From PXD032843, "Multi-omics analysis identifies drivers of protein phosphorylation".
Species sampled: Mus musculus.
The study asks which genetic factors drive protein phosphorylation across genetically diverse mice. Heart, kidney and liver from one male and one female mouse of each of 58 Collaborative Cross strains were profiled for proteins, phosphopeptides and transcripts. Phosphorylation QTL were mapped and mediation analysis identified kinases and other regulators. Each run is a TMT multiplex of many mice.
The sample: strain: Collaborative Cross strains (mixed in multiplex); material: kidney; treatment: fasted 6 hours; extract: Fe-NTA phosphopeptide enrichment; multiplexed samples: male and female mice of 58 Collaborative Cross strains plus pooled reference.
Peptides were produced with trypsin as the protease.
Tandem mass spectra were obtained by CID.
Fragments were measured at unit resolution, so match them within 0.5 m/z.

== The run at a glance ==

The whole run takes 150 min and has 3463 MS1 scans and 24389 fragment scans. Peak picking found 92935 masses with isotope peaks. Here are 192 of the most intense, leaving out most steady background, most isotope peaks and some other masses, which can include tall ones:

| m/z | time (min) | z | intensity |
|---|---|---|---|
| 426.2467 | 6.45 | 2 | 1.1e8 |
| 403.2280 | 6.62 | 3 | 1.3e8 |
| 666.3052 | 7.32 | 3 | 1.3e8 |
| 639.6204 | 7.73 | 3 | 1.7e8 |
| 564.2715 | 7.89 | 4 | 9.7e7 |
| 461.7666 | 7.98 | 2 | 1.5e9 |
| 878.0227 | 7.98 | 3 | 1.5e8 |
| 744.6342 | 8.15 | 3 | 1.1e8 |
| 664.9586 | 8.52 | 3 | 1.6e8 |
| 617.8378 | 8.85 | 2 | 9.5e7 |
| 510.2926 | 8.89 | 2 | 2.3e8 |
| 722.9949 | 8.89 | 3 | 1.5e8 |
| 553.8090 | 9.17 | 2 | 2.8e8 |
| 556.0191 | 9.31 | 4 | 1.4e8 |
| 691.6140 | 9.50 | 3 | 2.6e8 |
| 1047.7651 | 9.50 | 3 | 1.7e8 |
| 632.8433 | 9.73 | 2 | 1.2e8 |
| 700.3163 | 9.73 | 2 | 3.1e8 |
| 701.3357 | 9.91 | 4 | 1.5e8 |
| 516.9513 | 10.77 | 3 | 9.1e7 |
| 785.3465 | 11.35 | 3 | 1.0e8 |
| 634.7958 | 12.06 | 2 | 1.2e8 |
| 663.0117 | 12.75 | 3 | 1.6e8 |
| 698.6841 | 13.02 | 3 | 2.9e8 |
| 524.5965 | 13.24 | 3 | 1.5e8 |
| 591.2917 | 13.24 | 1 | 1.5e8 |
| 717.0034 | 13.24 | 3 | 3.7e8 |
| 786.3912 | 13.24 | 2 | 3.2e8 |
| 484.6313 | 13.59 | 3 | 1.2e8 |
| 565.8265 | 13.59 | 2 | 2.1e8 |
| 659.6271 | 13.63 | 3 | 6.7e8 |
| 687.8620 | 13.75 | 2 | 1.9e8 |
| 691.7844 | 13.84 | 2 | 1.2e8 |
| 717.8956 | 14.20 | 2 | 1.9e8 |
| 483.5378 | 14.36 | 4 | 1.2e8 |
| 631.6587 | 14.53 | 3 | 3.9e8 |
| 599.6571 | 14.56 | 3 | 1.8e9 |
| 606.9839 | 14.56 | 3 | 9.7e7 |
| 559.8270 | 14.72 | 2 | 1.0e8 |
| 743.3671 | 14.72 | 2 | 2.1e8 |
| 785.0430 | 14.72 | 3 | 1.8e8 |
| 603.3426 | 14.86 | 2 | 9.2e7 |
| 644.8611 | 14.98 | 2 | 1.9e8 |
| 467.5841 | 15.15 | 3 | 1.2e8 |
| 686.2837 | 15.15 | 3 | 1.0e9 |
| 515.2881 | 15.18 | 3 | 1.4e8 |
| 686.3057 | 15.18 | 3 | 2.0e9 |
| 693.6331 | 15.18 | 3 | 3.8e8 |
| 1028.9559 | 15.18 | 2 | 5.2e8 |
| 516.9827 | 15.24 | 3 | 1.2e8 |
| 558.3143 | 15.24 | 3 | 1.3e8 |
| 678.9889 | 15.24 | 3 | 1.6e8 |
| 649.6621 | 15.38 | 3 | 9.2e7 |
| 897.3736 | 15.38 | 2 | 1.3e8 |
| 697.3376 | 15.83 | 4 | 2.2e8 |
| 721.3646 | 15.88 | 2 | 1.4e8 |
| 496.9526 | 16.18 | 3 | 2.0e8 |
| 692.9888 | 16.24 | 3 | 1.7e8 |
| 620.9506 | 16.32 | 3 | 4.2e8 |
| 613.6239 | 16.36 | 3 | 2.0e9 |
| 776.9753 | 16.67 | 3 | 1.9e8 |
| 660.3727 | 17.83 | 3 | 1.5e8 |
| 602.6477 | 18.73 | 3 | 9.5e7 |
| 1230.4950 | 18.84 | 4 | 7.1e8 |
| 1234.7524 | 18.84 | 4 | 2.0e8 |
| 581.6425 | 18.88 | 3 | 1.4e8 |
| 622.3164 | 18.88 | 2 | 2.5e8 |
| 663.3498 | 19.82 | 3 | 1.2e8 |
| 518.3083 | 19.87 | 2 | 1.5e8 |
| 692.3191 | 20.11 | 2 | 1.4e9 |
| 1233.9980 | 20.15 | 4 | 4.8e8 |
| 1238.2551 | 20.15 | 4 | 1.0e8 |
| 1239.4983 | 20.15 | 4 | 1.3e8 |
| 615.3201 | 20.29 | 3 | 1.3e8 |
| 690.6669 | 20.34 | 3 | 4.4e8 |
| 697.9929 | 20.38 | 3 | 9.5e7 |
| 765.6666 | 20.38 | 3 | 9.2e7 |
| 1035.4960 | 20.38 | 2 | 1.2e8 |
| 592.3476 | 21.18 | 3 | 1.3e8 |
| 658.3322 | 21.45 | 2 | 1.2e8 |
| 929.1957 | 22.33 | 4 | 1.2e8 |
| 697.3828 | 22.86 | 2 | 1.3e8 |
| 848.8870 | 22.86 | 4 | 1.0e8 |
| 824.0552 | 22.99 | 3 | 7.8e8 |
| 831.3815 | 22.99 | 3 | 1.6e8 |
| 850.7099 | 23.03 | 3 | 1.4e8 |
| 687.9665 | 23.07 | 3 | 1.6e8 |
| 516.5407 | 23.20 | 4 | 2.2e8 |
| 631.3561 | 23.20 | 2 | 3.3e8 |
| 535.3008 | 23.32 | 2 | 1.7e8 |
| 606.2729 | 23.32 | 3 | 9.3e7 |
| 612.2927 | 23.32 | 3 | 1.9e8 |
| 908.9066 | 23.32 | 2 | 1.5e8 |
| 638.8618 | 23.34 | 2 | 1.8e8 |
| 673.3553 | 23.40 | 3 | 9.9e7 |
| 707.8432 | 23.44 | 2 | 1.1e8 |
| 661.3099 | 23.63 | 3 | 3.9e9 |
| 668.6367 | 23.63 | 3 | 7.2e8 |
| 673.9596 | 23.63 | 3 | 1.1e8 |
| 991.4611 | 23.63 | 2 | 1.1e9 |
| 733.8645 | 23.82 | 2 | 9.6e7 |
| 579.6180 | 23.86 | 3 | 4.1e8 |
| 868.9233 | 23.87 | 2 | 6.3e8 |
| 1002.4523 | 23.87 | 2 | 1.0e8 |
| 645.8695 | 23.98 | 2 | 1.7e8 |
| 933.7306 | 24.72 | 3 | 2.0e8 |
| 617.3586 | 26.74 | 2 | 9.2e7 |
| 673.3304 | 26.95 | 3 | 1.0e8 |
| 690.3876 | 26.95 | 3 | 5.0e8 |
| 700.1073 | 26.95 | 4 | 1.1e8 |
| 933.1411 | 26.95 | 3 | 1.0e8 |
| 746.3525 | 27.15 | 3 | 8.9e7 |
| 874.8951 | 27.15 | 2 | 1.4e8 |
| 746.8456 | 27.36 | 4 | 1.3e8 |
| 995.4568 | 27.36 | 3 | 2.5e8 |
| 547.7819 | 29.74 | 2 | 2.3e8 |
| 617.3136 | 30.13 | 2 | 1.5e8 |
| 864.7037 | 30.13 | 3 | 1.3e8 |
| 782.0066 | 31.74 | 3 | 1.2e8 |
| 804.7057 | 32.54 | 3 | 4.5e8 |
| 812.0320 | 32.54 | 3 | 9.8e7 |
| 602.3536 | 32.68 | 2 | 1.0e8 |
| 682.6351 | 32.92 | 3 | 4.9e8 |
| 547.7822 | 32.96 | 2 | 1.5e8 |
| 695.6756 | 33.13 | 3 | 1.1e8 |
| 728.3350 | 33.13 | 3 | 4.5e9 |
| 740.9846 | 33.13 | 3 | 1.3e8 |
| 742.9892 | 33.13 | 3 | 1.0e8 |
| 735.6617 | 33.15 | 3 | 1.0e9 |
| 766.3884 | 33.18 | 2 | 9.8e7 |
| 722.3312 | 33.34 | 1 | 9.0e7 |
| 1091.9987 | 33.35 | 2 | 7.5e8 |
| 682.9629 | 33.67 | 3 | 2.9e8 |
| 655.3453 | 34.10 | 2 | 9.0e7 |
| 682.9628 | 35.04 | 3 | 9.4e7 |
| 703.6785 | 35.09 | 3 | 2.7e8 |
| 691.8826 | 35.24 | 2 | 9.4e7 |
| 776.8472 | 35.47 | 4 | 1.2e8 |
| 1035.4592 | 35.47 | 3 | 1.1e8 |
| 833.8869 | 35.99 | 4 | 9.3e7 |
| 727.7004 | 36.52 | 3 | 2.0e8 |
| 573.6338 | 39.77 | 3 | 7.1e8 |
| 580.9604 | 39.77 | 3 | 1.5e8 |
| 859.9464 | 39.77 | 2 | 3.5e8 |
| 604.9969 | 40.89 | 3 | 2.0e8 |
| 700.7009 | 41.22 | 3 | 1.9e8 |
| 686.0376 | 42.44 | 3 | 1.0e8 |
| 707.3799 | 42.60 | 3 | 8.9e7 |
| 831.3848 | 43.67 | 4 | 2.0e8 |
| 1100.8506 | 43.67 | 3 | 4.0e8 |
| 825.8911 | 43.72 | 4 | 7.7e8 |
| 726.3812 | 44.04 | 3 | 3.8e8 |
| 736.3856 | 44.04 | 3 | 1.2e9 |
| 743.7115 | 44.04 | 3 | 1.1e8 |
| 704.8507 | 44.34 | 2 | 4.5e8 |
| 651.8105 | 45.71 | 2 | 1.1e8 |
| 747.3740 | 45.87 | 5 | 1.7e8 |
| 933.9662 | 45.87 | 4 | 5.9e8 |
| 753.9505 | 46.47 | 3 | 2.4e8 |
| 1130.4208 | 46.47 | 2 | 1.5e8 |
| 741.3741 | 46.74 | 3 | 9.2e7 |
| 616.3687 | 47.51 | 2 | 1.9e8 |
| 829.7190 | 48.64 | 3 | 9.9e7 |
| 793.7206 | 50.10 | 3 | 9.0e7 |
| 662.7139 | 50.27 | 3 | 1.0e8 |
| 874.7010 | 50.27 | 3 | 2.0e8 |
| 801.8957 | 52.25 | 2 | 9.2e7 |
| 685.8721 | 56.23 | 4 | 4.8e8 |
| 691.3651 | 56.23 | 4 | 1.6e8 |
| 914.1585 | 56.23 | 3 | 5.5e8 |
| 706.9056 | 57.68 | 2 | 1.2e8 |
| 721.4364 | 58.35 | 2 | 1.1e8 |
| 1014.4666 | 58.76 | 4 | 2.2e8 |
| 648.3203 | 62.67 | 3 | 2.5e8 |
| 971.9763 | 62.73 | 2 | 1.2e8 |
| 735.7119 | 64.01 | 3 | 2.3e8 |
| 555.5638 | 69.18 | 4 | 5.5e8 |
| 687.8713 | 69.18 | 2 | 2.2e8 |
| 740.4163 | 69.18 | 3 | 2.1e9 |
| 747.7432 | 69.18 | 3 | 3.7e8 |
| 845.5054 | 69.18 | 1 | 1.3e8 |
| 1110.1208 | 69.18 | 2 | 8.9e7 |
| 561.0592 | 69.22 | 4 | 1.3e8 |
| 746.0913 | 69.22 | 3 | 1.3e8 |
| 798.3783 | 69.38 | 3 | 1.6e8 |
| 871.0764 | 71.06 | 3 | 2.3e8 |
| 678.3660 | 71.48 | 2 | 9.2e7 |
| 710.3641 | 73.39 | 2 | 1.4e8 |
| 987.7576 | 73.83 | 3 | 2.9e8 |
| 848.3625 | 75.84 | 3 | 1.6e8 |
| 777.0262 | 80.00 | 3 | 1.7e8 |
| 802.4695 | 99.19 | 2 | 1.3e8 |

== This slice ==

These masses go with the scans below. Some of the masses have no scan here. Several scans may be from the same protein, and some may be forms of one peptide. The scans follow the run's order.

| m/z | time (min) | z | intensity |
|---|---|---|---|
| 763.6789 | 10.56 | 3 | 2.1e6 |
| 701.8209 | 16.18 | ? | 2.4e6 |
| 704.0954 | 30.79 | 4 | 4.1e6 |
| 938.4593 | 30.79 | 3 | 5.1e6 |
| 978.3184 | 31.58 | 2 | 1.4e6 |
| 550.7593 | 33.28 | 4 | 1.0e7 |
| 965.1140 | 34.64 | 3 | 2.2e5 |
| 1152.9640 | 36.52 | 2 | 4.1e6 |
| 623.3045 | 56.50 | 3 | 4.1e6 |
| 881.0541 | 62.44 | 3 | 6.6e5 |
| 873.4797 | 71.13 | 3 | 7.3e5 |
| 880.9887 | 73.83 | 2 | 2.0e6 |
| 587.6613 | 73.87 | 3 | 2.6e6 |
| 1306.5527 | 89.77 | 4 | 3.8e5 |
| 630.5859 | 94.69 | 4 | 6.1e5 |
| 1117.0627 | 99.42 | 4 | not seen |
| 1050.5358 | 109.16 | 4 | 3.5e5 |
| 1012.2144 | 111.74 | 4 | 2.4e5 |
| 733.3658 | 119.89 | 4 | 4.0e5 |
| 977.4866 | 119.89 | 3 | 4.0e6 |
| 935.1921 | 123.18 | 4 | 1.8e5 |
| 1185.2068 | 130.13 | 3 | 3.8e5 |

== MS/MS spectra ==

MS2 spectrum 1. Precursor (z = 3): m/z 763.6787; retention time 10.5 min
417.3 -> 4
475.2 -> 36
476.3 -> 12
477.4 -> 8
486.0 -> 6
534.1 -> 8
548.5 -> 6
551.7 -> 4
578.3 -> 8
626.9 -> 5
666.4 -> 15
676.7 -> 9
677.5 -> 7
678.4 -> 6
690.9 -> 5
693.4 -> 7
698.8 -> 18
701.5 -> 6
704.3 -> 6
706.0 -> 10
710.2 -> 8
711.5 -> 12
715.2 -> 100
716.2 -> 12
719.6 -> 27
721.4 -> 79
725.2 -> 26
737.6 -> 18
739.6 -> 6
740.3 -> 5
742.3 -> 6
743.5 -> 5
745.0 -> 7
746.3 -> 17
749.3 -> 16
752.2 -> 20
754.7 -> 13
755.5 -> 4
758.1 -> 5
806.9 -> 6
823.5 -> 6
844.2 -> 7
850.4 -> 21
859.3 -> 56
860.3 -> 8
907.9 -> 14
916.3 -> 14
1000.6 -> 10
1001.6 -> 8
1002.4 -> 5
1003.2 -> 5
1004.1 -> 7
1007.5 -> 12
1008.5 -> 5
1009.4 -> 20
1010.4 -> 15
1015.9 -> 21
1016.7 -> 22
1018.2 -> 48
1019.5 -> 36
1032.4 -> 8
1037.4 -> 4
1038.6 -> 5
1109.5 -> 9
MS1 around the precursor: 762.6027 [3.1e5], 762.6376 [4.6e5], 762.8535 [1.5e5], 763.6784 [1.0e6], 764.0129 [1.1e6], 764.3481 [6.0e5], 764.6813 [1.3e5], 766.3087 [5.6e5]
Top candidate: [+304.2071]-SS[+79.9663]SREHLASGSESDNWR
Match confidence: 40%
Next best: [+304.2071]-SSS[+79.9663]REHLASGSESDNWR 40%; [+304.2071]-S[+79.9663]SSREHLASGSESDNWR 15%
Protein: Protein bicaudal C homolog 1 (Bicc1, Q99MQ1)
Assigned peaks for the first candidate:
475.2,y3
1037.4,y9
626.9,b8++
698.8,b10++
742.3,b11++
806.9,b12++
850.4,b13++
907.9,b14++
704.3,b4-H3PO4
417.3,b5-H3PO4++
486.0,b6-H3PO4++
693.4,b11-H3PO4++
859.3,b14-H3PO4++
916.3,b15-H3PO4++
476.3,y3 M+1

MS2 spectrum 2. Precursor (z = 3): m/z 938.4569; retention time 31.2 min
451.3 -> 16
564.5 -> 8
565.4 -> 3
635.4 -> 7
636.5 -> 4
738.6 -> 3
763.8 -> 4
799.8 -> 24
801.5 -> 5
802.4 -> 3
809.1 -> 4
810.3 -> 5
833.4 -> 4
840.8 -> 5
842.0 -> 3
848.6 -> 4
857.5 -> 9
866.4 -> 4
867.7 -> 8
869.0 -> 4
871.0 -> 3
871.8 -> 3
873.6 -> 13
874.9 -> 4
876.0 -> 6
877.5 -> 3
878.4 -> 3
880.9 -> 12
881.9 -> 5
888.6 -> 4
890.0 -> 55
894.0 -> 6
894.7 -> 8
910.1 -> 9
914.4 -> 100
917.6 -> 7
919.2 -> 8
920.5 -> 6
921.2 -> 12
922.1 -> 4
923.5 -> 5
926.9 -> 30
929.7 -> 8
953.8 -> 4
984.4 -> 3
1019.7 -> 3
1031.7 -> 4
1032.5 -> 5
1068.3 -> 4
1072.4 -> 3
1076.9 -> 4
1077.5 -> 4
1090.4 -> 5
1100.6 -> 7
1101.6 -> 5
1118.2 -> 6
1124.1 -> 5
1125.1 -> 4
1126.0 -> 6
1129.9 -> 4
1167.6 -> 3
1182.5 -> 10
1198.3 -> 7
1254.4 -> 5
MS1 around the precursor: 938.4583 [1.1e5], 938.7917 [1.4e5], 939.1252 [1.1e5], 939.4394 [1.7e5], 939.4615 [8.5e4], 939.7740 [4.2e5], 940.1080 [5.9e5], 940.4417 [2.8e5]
Top candidate: [+304.2071]-NHPGSDTSPEAEASS[+79.9663]GGGGVALK[+304.2071]
Match confidence: 90%
Next best: [+304.2071]-NHPGSDTSPEAEAS[+79.9663]SGGGGVALK[+304.2071] 5%
Protein: Large neutral amino acids transporter small subunit 2 (Slc7a8, Q9QXW9)
Assigned peaks for the first candidate:
451.3,y1
564.5,y2
857.5,y15++
1198.3,y22++
1100.6,b8
926.9,b15++
1182.5,b22++
877.5,b15-H3PO4++
799.8,b13++ or y14-H2O++
1101.6,b8 M+1

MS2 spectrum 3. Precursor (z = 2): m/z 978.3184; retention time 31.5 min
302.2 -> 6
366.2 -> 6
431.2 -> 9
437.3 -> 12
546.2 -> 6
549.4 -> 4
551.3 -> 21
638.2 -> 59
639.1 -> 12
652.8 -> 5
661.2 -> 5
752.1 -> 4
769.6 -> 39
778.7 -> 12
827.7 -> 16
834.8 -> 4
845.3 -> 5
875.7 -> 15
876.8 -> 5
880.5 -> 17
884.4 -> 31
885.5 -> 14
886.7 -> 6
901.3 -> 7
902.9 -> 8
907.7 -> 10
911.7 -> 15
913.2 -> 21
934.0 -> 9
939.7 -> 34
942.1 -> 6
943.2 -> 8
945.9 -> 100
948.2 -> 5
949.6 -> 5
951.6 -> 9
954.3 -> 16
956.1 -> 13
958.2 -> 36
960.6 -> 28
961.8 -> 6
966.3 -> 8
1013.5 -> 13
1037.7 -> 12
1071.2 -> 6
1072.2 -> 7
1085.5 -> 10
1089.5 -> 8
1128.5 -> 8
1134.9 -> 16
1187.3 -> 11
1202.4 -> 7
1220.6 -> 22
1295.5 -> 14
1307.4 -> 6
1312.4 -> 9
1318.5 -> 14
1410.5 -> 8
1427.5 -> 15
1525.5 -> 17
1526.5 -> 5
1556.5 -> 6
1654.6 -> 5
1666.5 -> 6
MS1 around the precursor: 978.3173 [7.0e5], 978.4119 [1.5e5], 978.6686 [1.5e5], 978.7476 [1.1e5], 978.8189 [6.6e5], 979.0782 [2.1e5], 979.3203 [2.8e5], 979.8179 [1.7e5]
Top candidate: unknown

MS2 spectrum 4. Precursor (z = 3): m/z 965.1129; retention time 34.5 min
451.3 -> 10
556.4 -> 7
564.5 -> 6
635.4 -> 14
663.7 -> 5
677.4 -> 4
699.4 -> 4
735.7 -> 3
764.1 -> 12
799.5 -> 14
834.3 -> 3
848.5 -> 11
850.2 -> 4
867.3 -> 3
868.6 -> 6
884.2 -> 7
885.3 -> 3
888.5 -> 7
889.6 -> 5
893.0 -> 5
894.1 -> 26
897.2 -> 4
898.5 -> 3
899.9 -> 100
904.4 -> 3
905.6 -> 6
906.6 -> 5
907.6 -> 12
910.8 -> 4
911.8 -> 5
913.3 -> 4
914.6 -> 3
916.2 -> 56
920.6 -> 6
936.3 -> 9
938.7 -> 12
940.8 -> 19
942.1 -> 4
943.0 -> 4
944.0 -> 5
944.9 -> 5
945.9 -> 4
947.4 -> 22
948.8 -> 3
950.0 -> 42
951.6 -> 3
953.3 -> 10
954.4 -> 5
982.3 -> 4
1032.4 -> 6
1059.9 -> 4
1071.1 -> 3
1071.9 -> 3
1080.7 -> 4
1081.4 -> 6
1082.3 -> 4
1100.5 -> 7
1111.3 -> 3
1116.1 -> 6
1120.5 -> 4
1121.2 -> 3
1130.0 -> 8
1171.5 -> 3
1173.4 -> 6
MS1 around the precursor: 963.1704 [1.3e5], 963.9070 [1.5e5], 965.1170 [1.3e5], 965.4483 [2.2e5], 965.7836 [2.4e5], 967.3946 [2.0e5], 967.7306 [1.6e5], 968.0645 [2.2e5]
Relative to scan 2, this peptide measures about 79.97 Da heavier. Recurring here: that scan's b8, y1 and y2.
Top candidate: [+304.2071]-NHPGSDTSPEAEAS[+79.9663]S[+79.9663]GGGGVALK[+304.2071]
Match confidence: 95%
Protein: Large neutral amino acids transporter small subunit 2 (Slc7a8, Q9QXW9)
Assigned peaks:
451.3,y1
564.5,y2
635.4,y3
905.6,y7
940.8,y16++
556.4,b2
1100.5,b8
764.1,b12++
799.5,b13++
848.5,y6 or y15-H3PO4++

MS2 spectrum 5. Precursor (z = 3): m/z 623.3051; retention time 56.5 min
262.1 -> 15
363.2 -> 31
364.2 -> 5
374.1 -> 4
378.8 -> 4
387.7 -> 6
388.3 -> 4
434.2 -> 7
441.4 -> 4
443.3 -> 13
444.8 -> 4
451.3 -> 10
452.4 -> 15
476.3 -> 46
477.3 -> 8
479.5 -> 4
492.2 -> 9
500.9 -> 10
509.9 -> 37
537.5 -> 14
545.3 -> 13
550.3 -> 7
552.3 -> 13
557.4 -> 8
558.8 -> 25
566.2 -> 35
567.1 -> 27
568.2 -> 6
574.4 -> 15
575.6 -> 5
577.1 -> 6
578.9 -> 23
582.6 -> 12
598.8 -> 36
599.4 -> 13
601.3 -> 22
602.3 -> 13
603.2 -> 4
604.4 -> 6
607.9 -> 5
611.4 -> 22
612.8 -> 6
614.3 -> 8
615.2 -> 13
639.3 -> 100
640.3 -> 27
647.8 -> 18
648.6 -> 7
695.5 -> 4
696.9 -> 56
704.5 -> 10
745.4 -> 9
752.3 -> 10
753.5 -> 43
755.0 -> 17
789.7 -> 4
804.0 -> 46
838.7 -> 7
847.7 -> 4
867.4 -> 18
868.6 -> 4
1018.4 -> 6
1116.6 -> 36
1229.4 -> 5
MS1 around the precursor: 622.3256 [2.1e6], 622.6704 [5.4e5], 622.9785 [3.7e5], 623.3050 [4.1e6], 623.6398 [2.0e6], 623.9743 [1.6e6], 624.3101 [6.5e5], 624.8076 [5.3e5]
Top candidate: [+304.2071]-ELGS[+79.9663]TEDIYITSR
Match confidence: 75%
Next best: [+304.2071]-ELGST[+79.9663]EDIYITSR 20%
Protein: Disheveled-associated activator of morphogenesis 2 (Daam2, Q80U19)
Assigned peaks for the first candidate:
262.1,y2
363.2,y3
476.3,y4
639.3,y5
752.3,y6
867.4,y7
604.4,b3
1116.6,b7
558.8,b7++
1229.4,b8
615.2,b8++
696.9,b9++
753.5,b10++
804.0,b11++
612.8,y11-H3PO4++
452.4,b6-H3PO4++
492.2,b6-H2O++
1018.4,b7-H3PO4
509.9,b7-H3PO4++
566.2,b8-H3PO4++
647.8,b9-H3PO4++
704.5,b10-H3PO4++
755.0,b11-H3PO4++
364.2,y3 M+1
477.3,y4 M+1
640.3,y5 M+1

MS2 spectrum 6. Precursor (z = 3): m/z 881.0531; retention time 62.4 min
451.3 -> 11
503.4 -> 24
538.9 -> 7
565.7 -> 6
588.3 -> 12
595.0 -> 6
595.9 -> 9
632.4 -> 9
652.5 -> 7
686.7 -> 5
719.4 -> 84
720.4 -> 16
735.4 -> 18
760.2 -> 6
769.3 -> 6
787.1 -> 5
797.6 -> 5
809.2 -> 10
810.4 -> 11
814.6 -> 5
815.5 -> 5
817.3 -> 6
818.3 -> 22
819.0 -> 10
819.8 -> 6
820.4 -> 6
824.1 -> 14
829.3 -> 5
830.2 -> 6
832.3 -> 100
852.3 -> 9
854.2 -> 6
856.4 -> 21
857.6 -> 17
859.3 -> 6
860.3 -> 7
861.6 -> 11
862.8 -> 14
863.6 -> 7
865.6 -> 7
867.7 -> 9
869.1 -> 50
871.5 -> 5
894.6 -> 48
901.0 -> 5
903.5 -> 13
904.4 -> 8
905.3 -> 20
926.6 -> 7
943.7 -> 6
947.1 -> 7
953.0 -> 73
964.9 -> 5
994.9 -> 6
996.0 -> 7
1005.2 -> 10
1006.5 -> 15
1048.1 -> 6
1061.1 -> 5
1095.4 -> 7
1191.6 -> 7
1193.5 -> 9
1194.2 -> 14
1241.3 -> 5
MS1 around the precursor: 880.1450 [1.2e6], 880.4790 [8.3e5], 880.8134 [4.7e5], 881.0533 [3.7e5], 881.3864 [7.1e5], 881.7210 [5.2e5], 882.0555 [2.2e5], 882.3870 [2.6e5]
Top candidate: [+304.2071]-PSVFGSDS[+79.9663]DDDETSVSESLQR
Match confidence: 55%
Next best: [+304.2071]-PSVFGS[+79.9663]DSDDDETSVSESLQR 30%
Protein: Nuclear speckle splicing regulatory protein 1 (Nsrp1, Q5NCR9)
Assigned peaks for the first candidate:
503.4,y4
632.4,y5
719.4,y6
905.3,y8
1006.5,y9
824.1,y14++
588.3,b3
735.4,b4
869.1,b13++
769.3,b12-H3PO4++
809.2,b12-H2O++
819.8,b13-H3PO4++
903.5,b14-H2O++
953.0,b15-H2O++
818.3,y7 or b12++
720.4,y6 M+1

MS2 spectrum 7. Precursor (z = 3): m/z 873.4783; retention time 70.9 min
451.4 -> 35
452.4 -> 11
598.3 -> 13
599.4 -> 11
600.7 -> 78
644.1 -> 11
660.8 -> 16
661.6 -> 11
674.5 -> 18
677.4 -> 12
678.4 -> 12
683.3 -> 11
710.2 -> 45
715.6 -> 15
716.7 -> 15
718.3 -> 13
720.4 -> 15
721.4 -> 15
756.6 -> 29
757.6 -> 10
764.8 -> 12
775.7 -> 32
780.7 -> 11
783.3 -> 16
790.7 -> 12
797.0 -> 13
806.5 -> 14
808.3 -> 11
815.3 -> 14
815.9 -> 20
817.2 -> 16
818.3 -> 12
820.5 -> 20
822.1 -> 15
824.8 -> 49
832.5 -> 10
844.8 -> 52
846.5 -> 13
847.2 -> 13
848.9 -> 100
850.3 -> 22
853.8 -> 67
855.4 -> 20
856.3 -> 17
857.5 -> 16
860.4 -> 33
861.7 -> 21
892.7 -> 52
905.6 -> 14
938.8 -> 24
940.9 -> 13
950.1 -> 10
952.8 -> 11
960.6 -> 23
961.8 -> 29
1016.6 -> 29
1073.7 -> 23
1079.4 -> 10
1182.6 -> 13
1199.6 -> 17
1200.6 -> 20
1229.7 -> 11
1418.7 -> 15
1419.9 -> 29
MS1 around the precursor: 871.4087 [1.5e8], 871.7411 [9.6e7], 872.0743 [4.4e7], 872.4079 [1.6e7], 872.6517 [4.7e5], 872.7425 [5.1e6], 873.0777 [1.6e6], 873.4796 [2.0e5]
Top candidate: not identified

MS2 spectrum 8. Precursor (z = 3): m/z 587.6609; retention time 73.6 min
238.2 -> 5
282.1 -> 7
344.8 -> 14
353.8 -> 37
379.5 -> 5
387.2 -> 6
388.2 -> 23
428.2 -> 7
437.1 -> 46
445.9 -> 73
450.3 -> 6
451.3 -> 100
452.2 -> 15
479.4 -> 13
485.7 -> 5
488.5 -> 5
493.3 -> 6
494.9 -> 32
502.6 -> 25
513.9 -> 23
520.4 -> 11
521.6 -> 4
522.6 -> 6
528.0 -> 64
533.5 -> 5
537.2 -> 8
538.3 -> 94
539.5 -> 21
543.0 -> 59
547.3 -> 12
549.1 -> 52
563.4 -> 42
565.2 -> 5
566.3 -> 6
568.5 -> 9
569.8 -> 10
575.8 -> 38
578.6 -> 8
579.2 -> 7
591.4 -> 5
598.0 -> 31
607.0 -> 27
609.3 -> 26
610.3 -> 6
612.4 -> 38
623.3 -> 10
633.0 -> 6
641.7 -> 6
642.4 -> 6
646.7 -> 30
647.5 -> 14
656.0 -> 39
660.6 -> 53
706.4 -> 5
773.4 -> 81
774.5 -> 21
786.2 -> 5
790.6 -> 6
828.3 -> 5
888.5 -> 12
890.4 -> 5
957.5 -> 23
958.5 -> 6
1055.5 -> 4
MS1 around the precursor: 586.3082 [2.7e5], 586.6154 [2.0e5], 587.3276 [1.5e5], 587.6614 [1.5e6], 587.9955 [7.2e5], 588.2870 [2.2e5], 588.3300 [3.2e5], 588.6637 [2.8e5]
Top candidate: [+304.2071]-IEILDS[+79.9663]PASK[+304.2071]
Match confidence: 99%
Protein: NOP protein chaperone 1 (Nopchap1, Q9CX66)
Assigned peaks:
451.3,y1
538.3,y2
609.3,y3
706.4,y4
353.8,y4++
437.1,y5++
494.9,y6++
547.3,b2
773.4,b4
888.5,b5
1055.5,b6
612.4,b8++
656.0,b9++
520.4,y2-H2O
591.4,y3-H2O
388.2,y5-H3PO4++
428.2,y5-H2O++
890.4,y6-H3PO4
445.9,y6-H3PO4++
485.7,y6-H2O++
623.3,y9-H3PO4++
642.4,b3-H2O
957.5,b6-H3PO4
479.4,b6-H3PO4++
563.4,b8-H3PO4++
607.0,b9-H3PO4++
646.7,b9-H2O++
528.0,b7-H3PO4++ or b6++
452.2,y1 M+1
521.6,y2-H2O M+1
539.5,y2 M+1
610.3,y3 M+1
774.5,b4 M+1
958.5,b6-H3PO4 M+1

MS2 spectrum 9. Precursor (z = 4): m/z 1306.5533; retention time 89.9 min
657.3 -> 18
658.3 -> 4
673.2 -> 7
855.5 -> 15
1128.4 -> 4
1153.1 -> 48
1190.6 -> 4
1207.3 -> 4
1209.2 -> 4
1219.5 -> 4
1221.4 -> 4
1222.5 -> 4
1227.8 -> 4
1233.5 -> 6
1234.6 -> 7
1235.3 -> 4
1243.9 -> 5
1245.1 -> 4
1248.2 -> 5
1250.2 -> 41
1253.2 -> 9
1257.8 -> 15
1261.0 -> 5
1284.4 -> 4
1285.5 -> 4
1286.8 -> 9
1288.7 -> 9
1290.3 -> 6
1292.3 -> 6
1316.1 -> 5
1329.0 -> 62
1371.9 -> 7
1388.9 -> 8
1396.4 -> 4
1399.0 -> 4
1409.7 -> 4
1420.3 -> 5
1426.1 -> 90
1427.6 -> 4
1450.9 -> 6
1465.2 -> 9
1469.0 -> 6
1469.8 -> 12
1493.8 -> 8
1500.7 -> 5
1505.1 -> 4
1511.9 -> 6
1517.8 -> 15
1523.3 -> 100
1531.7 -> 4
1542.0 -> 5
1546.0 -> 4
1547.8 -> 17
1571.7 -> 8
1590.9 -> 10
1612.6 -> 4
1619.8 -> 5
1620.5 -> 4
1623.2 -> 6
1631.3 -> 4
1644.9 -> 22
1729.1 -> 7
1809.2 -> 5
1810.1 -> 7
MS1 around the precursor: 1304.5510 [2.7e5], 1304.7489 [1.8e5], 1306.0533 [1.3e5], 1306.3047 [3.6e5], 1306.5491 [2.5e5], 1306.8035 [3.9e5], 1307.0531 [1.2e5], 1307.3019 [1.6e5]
Top candidate: not identified

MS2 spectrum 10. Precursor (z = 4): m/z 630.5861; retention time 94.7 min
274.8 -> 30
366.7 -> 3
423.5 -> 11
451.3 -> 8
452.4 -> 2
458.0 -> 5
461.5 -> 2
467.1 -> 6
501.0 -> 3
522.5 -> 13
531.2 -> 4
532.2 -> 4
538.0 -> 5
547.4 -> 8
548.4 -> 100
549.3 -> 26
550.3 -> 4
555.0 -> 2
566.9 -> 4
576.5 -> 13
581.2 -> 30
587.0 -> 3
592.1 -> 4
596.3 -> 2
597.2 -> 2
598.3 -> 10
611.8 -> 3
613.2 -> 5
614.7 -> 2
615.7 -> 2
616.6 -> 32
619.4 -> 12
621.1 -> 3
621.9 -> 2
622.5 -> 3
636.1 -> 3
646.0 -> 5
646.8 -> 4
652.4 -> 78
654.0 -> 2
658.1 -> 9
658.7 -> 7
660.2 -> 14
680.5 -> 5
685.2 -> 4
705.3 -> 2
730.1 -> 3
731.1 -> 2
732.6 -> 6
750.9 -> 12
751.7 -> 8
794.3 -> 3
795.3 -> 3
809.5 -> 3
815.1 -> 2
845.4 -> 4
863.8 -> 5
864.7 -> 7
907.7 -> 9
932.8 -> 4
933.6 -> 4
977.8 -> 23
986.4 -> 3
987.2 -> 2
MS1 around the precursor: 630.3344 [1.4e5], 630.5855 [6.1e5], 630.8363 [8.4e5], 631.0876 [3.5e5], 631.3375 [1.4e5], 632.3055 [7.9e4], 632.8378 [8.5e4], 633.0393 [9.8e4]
Top candidate: [+304.2071]-VEQALSEVASS[+79.9663]LQSSAPK[+304.2071]
Match confidence: 55%
Next best: [+304.2071]-VEQALSEVAS[+79.9663]SLQSSAPK[+304.2071] 25%; [+304.2071]-VEQALSEVASSLQS[+79.9663]SAPK[+304.2071] 15%; [+304.2071]-VEQALSEVASSLQSS[+79.9663]APK[+304.2071] 5%
Protein: Tetratricopeptide repeat protein 7B (Ttc7b, E9Q6P5)
Assigned peaks for the first candidate:
451.3,y1
548.4,y2
274.8,y2++
619.4,y3
680.5,y10++
730.1,y11++
732.6,b4
423.5,b5++
581.2,b8++
616.6,b9++
660.2,b10++
907.7,b14++
750.9,b12-H3PO4++
452.4,y1 M+1
549.3,y2 M+1

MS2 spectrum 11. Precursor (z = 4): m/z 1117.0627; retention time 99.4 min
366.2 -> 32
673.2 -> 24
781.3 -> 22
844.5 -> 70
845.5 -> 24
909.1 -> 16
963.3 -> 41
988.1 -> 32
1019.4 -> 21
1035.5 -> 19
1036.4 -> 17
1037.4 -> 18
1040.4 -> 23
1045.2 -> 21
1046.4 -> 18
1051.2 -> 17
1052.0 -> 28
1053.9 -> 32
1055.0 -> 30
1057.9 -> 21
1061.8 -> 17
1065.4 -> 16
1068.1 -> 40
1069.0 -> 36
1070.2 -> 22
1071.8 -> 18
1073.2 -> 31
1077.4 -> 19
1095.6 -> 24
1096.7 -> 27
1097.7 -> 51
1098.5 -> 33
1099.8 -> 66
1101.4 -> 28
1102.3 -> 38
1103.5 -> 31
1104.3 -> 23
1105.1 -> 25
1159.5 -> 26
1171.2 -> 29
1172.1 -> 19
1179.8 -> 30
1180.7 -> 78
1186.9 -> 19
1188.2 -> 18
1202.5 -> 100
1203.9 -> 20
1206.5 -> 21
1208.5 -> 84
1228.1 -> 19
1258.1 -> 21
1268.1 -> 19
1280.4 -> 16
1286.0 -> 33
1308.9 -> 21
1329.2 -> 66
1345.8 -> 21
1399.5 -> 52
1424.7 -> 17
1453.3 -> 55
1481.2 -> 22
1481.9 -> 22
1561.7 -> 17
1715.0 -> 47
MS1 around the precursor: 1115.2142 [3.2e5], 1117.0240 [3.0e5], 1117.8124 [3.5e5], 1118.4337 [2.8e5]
Top candidate: [+304.2071]-EHQEQEPELGGAHAANVASVPIATYGPVS[+79.9663]PTVSFQPLPR
Match confidence: 70%
Next best: [+304.2071]-EHQEQEPELGGAHAANVASVPIATYGPVSPT[+79.9663]VSFQPLPR 10%
Protein: Mitochondrial antiviral-signaling protein (Mavs, Q8VCF0)
Assigned peaks for the first candidate:
844.5,y7
1561.7,y14
1053.9,y19++
1424.7,b9
1179.8,b20++
1481.2,b26++
988.1,b26+++
1286.0,b34+++
1045.2,y19-H2O++
1171.2,b20-H2O++
845.5,y7 M+1

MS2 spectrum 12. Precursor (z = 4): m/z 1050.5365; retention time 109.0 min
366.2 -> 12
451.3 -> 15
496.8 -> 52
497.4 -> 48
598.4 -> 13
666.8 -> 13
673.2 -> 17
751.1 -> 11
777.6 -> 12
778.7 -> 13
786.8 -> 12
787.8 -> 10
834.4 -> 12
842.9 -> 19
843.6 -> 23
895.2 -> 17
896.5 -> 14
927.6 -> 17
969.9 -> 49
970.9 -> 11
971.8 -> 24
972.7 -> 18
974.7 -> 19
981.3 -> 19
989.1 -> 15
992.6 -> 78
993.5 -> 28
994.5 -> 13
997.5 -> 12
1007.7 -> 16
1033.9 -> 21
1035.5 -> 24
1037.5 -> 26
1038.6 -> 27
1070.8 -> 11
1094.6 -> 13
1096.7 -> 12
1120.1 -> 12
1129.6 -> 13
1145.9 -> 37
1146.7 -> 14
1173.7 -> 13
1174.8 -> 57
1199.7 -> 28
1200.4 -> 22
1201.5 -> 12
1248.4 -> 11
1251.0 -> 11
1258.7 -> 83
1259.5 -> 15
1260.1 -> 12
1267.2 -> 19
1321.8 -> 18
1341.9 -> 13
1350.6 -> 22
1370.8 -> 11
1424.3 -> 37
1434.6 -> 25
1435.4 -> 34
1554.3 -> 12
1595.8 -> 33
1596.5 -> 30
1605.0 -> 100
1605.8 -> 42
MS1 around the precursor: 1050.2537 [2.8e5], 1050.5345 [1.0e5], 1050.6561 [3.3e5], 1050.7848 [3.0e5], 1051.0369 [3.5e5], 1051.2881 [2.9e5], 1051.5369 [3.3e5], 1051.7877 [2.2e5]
Top candidate: [+304.2071]-SLS[+79.9663]PVLPAAHGSAPASDPC[+57.0215]FPAPSPAPAATPPEAFK[+304.2071]
Match confidence: 75%
Next best: [+304.2071]-S[+79.9663]LSPVLPAAHGSAPASDPC[+57.0215]FPAPSPAPAATPPEAFK[+304.2071] 5%
Protein: Rho guanine nucleotide exchange factor 18 (Arhgef18, Q6P9R4), if the peptide is right
Assigned peaks for the first candidate:
451.3,y1
598.4,y2
992.6,y6
496.8,y6++
1350.6,b24++
1434.6,b26++
1173.7,b21-H3PO4++
786.8,b14-H3PO4++ or b13++
971.8,b18-H3PO4++ or b17++
993.5,y6 M+1

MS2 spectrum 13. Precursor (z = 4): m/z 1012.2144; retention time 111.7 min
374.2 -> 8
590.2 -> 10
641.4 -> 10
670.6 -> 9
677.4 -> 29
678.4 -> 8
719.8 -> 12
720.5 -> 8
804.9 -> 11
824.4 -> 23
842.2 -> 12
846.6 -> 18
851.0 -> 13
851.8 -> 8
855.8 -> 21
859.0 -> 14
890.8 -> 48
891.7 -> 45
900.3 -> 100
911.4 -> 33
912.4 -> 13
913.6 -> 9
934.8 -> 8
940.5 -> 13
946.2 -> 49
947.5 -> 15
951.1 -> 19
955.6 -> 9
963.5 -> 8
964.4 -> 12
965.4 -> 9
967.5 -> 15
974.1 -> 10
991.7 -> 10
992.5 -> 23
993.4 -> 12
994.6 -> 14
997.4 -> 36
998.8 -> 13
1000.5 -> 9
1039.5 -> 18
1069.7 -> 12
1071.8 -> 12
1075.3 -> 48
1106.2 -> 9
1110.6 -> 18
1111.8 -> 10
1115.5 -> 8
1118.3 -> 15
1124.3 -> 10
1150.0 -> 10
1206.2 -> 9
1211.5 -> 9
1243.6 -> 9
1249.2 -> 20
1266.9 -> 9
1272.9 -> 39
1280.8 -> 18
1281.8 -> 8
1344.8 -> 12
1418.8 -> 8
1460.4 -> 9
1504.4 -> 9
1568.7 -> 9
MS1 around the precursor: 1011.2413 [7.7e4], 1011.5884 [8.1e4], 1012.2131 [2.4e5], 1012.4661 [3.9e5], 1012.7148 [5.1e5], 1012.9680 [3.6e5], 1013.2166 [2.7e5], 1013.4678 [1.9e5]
Top candidate: [+304.2071]-STST[+79.9663]PNVHMVSTTAPMDSSLMQFTAQSFSTDAAGR
Match confidence: 35%
Next best: [+304.2071]-STS[+79.9663]TPNVHMVSTTAPMDSSLMQFTAQSFSTDAAGR 15%; [+304.2071]-STSTPNVHMVS[+79.9663]TTAPMDSSLMQFTAQSFSTDAAGR 10%; [+304.2071]-S[+79.9663]TSTPNVHMVSTTAPMDSSLMQFTAQSFSTDAAGR 10%
Protein: Serine/threonine-protein kinase A-Raf (Araf, P04627), if the peptide is right
Assigned peaks for the first candidate:
374.2,y4
590.2,y6
677.4,y7
824.4,y8
911.4,y9
1039.5,y10
1211.5,y12
992.5,y28+++
1071.8,b17++
1280.8,b21++
1344.8,b22++
1504.4,b25++
1568.7,b26++
851.0,b14-H3PO4++
1106.2,b18-H2O++
1206.2,b20-H2O++
900.3,b14++ or y17-H2O++
1110.6,y11 or b8-H3PO4
678.4,y7 M+1
912.4,y9 M+1

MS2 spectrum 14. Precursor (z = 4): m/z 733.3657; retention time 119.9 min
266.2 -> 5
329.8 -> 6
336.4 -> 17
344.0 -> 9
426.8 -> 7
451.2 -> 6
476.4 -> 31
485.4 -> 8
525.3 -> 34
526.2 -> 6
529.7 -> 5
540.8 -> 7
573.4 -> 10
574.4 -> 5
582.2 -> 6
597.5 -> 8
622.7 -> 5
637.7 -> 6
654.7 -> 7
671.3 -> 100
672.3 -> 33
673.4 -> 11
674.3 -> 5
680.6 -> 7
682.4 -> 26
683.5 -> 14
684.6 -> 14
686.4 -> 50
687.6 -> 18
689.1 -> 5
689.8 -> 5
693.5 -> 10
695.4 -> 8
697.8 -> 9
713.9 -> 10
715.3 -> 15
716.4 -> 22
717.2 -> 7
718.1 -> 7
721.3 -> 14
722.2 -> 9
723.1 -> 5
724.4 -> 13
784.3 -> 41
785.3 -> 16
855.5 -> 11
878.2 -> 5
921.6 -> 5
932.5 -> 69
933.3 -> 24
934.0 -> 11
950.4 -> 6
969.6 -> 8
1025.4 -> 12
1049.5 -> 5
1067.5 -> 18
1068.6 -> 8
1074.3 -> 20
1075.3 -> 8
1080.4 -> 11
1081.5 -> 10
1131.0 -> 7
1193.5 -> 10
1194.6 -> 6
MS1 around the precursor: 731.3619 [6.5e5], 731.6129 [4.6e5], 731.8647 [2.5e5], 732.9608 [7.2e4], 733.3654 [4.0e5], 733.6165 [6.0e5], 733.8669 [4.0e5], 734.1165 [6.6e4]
Top candidate: [+304.2071]-AQS[+79.9663]LPSVPLSC[+57.0215]ATYSEALPNWVR
Match confidence: 85%
Protein: Patatin-like phospholipase domain-containing protein 2 (Pnpla2, Q8BJ56)
Assigned peaks:
671.3,y5
855.5,y7
932.5,y16++
1067.5,b7
686.4,b4-H3PO4
950.4,b6-H2O
969.6,b7-H3PO4
1049.5,b7-H2O
713.9,b11-H3PO4++
921.6,b14-H2O++
336.4,y5++ or b3++
784.3,b4 or y6
1025.4,y18++ or b17-H3PO4++
1074.3,y19++ or b17++
672.3,y5 M+1
687.6,b4-H3PO4 M+1
1068.6,b7 M+1

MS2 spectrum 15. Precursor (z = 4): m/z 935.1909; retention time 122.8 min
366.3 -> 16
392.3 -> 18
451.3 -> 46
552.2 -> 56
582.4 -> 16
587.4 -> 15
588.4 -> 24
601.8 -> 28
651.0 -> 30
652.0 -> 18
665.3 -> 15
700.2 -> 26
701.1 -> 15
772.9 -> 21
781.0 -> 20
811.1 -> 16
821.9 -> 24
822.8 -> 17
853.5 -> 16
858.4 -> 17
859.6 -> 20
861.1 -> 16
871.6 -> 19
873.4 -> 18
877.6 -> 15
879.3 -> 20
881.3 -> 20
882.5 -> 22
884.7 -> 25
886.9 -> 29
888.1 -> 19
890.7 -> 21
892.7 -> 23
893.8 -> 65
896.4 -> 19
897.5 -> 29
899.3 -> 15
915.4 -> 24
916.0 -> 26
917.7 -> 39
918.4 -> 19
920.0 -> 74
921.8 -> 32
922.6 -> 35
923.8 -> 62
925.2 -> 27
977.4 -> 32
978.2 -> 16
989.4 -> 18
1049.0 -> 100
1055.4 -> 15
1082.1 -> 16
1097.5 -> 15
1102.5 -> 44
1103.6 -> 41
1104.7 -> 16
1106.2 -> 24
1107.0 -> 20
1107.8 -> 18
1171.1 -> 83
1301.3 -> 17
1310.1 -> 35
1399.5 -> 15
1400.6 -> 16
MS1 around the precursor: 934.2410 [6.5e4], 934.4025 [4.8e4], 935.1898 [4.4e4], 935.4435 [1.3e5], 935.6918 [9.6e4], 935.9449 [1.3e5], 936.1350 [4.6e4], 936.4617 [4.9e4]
Top candidate: [+304.2071]-SPVDES[+79.9663]GDEVQDPDVPVENATAPFFEMK[+304.2071]
Match confidence: 55%
Next best: [+304.2071]-S[+79.9663]PVDESGDEVQDPDVPVENATAPFFEMK[+304.2071] 35%
Protein: Palladin (Palld, Q9ET54)
Assigned peaks for the first candidate:
451.3,y1
582.4,y2
858.4,y4
1102.5,y6
587.4,y7++
1106.2,y17++
392.3,b1
588.4,b3
1399.5,b10
977.4,b15++
1400.6,b10 M+1

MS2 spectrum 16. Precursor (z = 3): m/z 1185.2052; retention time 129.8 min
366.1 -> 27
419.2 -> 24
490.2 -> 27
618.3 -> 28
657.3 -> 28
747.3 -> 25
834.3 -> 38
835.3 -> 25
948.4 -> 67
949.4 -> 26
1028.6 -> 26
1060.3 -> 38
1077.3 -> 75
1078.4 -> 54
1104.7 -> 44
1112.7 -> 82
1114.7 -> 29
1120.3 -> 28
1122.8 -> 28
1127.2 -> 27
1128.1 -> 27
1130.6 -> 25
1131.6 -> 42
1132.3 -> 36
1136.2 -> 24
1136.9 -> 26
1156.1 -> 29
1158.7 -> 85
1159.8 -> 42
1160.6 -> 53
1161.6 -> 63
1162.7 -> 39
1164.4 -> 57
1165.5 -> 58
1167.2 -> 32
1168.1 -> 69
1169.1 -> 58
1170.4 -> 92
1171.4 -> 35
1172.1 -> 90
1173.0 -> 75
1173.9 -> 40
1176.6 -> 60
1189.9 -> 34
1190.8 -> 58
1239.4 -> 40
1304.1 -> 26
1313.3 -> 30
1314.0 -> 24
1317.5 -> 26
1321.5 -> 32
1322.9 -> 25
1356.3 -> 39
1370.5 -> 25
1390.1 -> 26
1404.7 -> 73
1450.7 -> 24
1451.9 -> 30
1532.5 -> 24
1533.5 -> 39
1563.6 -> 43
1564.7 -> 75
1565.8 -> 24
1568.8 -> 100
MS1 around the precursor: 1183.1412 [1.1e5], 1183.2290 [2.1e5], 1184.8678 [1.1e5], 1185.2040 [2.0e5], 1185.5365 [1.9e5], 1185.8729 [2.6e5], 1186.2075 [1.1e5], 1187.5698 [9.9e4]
Top candidate: [+304.2071]-QELS[+79.9663]TSYQELSEELEQVVENSEQADER
Match confidence: 30%
Next best: [+304.2071]-QELSTS[+79.9663]YQELSEELEQVVENSEQADER 25%; [+304.2071]-QELSTSY[+79.9663]QELSEELEQVVENSEQADER 15%; [+304.2071]-QELST[+79.9663]SYQELSEELEQVVENSEQADER 10%
Protein: Proton-activated chloride channel (Pacc1, Q9D771)
Assigned peaks for the first candidate:
419.2,y3
490.2,y4
618.3,y5
747.3,y6
834.3,y7
948.4,y8
1077.3,y9
1176.6,y10
1321.5,b8
1450.7,b9
1563.6,b10
1239.4,b18++
657.3,b3-H2O
1532.5,y13 or b23++
835.3,y7 M+1
949.4,y8 M+1
1078.4,y9 M+1

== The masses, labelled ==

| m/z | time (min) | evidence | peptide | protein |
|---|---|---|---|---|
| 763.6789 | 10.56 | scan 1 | [+304.2071]-SS[+79.9663]SREHLASGSESDNWR (site uncertain) | Bicc1 |
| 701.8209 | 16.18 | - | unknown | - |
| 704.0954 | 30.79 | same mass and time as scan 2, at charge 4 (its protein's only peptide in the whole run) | [+304.2071]-NHPGSDTSPEAEASS[+79.9663]GGGGVALK[+304.2071] (site uncertain) | Slc7a8 (rests on one peptide) |
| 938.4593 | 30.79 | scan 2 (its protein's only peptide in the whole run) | [+304.2071]-NHPGSDTSPEAEASS[+79.9663]GGGGVALK[+304.2071] (site uncertain) | Slc7a8 (rests on one peptide) |
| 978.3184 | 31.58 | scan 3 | unknown | - |
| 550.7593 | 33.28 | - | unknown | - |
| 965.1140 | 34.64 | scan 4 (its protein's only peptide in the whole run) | [+304.2071]-NHPGSDTSPEAEAS[+79.9663]S[+79.9663]GGGGVALK[+304.2071] | Slc7a8 (rests on one peptide) |
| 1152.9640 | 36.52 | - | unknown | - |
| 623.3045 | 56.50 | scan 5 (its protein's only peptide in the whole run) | [+304.2071]-ELGS[+79.9663]TEDIYITSR (site uncertain) | Daam2 (rests on one peptide) |
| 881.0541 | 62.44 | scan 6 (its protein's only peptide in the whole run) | [+304.2071]-PSVFGSDS[+79.9663]DDDETSVSESLQR (site uncertain) | Nsrp1 (rests on one peptide) |
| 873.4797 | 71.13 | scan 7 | unknown | - |
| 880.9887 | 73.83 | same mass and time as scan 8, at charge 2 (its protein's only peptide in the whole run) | [+304.2071]-IEILDS[+79.9663]PASK[+304.2071] | Nopchap1 (rests on one peptide) |
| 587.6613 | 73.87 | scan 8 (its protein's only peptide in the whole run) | [+304.2071]-IEILDS[+79.9663]PASK[+304.2071] | Nopchap1 (rests on one peptide) |
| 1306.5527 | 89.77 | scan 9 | unknown | - |
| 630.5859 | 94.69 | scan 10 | [+304.2071]-VEQALSEVASS[+79.9663]LQSSAPK[+304.2071] (site uncertain) | Ttc7b |
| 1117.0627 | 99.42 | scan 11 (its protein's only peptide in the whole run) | [+304.2071]-EHQEQEPELGGAHAANVASVPIATYGPVS[+79.9663]PTVSFQPLPR (site uncertain) | Mavs (rests on one peptide) |
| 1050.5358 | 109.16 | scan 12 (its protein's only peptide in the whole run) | [+304.2071]-SLS[+79.9663]PVLPAAHGSAPASDPC[+57.0215]FPAPSPAPAATPPEAFK[+304.2071] (uncertain) | Arhgef18, if the peptide is right (rests on one peptide) |
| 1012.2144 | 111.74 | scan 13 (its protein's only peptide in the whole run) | [+304.2071]-STST[+79.9663]PNVHMVSTTAPMDSSLMQFTAQSFSTDAAGR (only a guess) | Araf, if the peptide is right (rests on one peptide) |
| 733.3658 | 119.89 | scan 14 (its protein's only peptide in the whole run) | [+304.2071]-AQS[+79.9663]LPSVPLSC[+57.0215]ATYSEALPNWVR | Pnpla2 (rests on one peptide) |
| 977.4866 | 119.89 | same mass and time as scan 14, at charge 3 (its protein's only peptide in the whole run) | [+304.2071]-AQS[+79.9663]LPSVPLSC[+57.0215]ATYSEALPNWVR | Pnpla2 (rests on one peptide) |
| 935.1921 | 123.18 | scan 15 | [+304.2071]-SPVDES[+79.9663]GDEVQDPDVPVENATAPFFEMK[+304.2071] (site uncertain) | Palld |
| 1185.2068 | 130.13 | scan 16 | [+304.2071]-QELS[+79.9663]TSYQELSEELEQVVENSEQADER (site uncertain) | Pacc1 |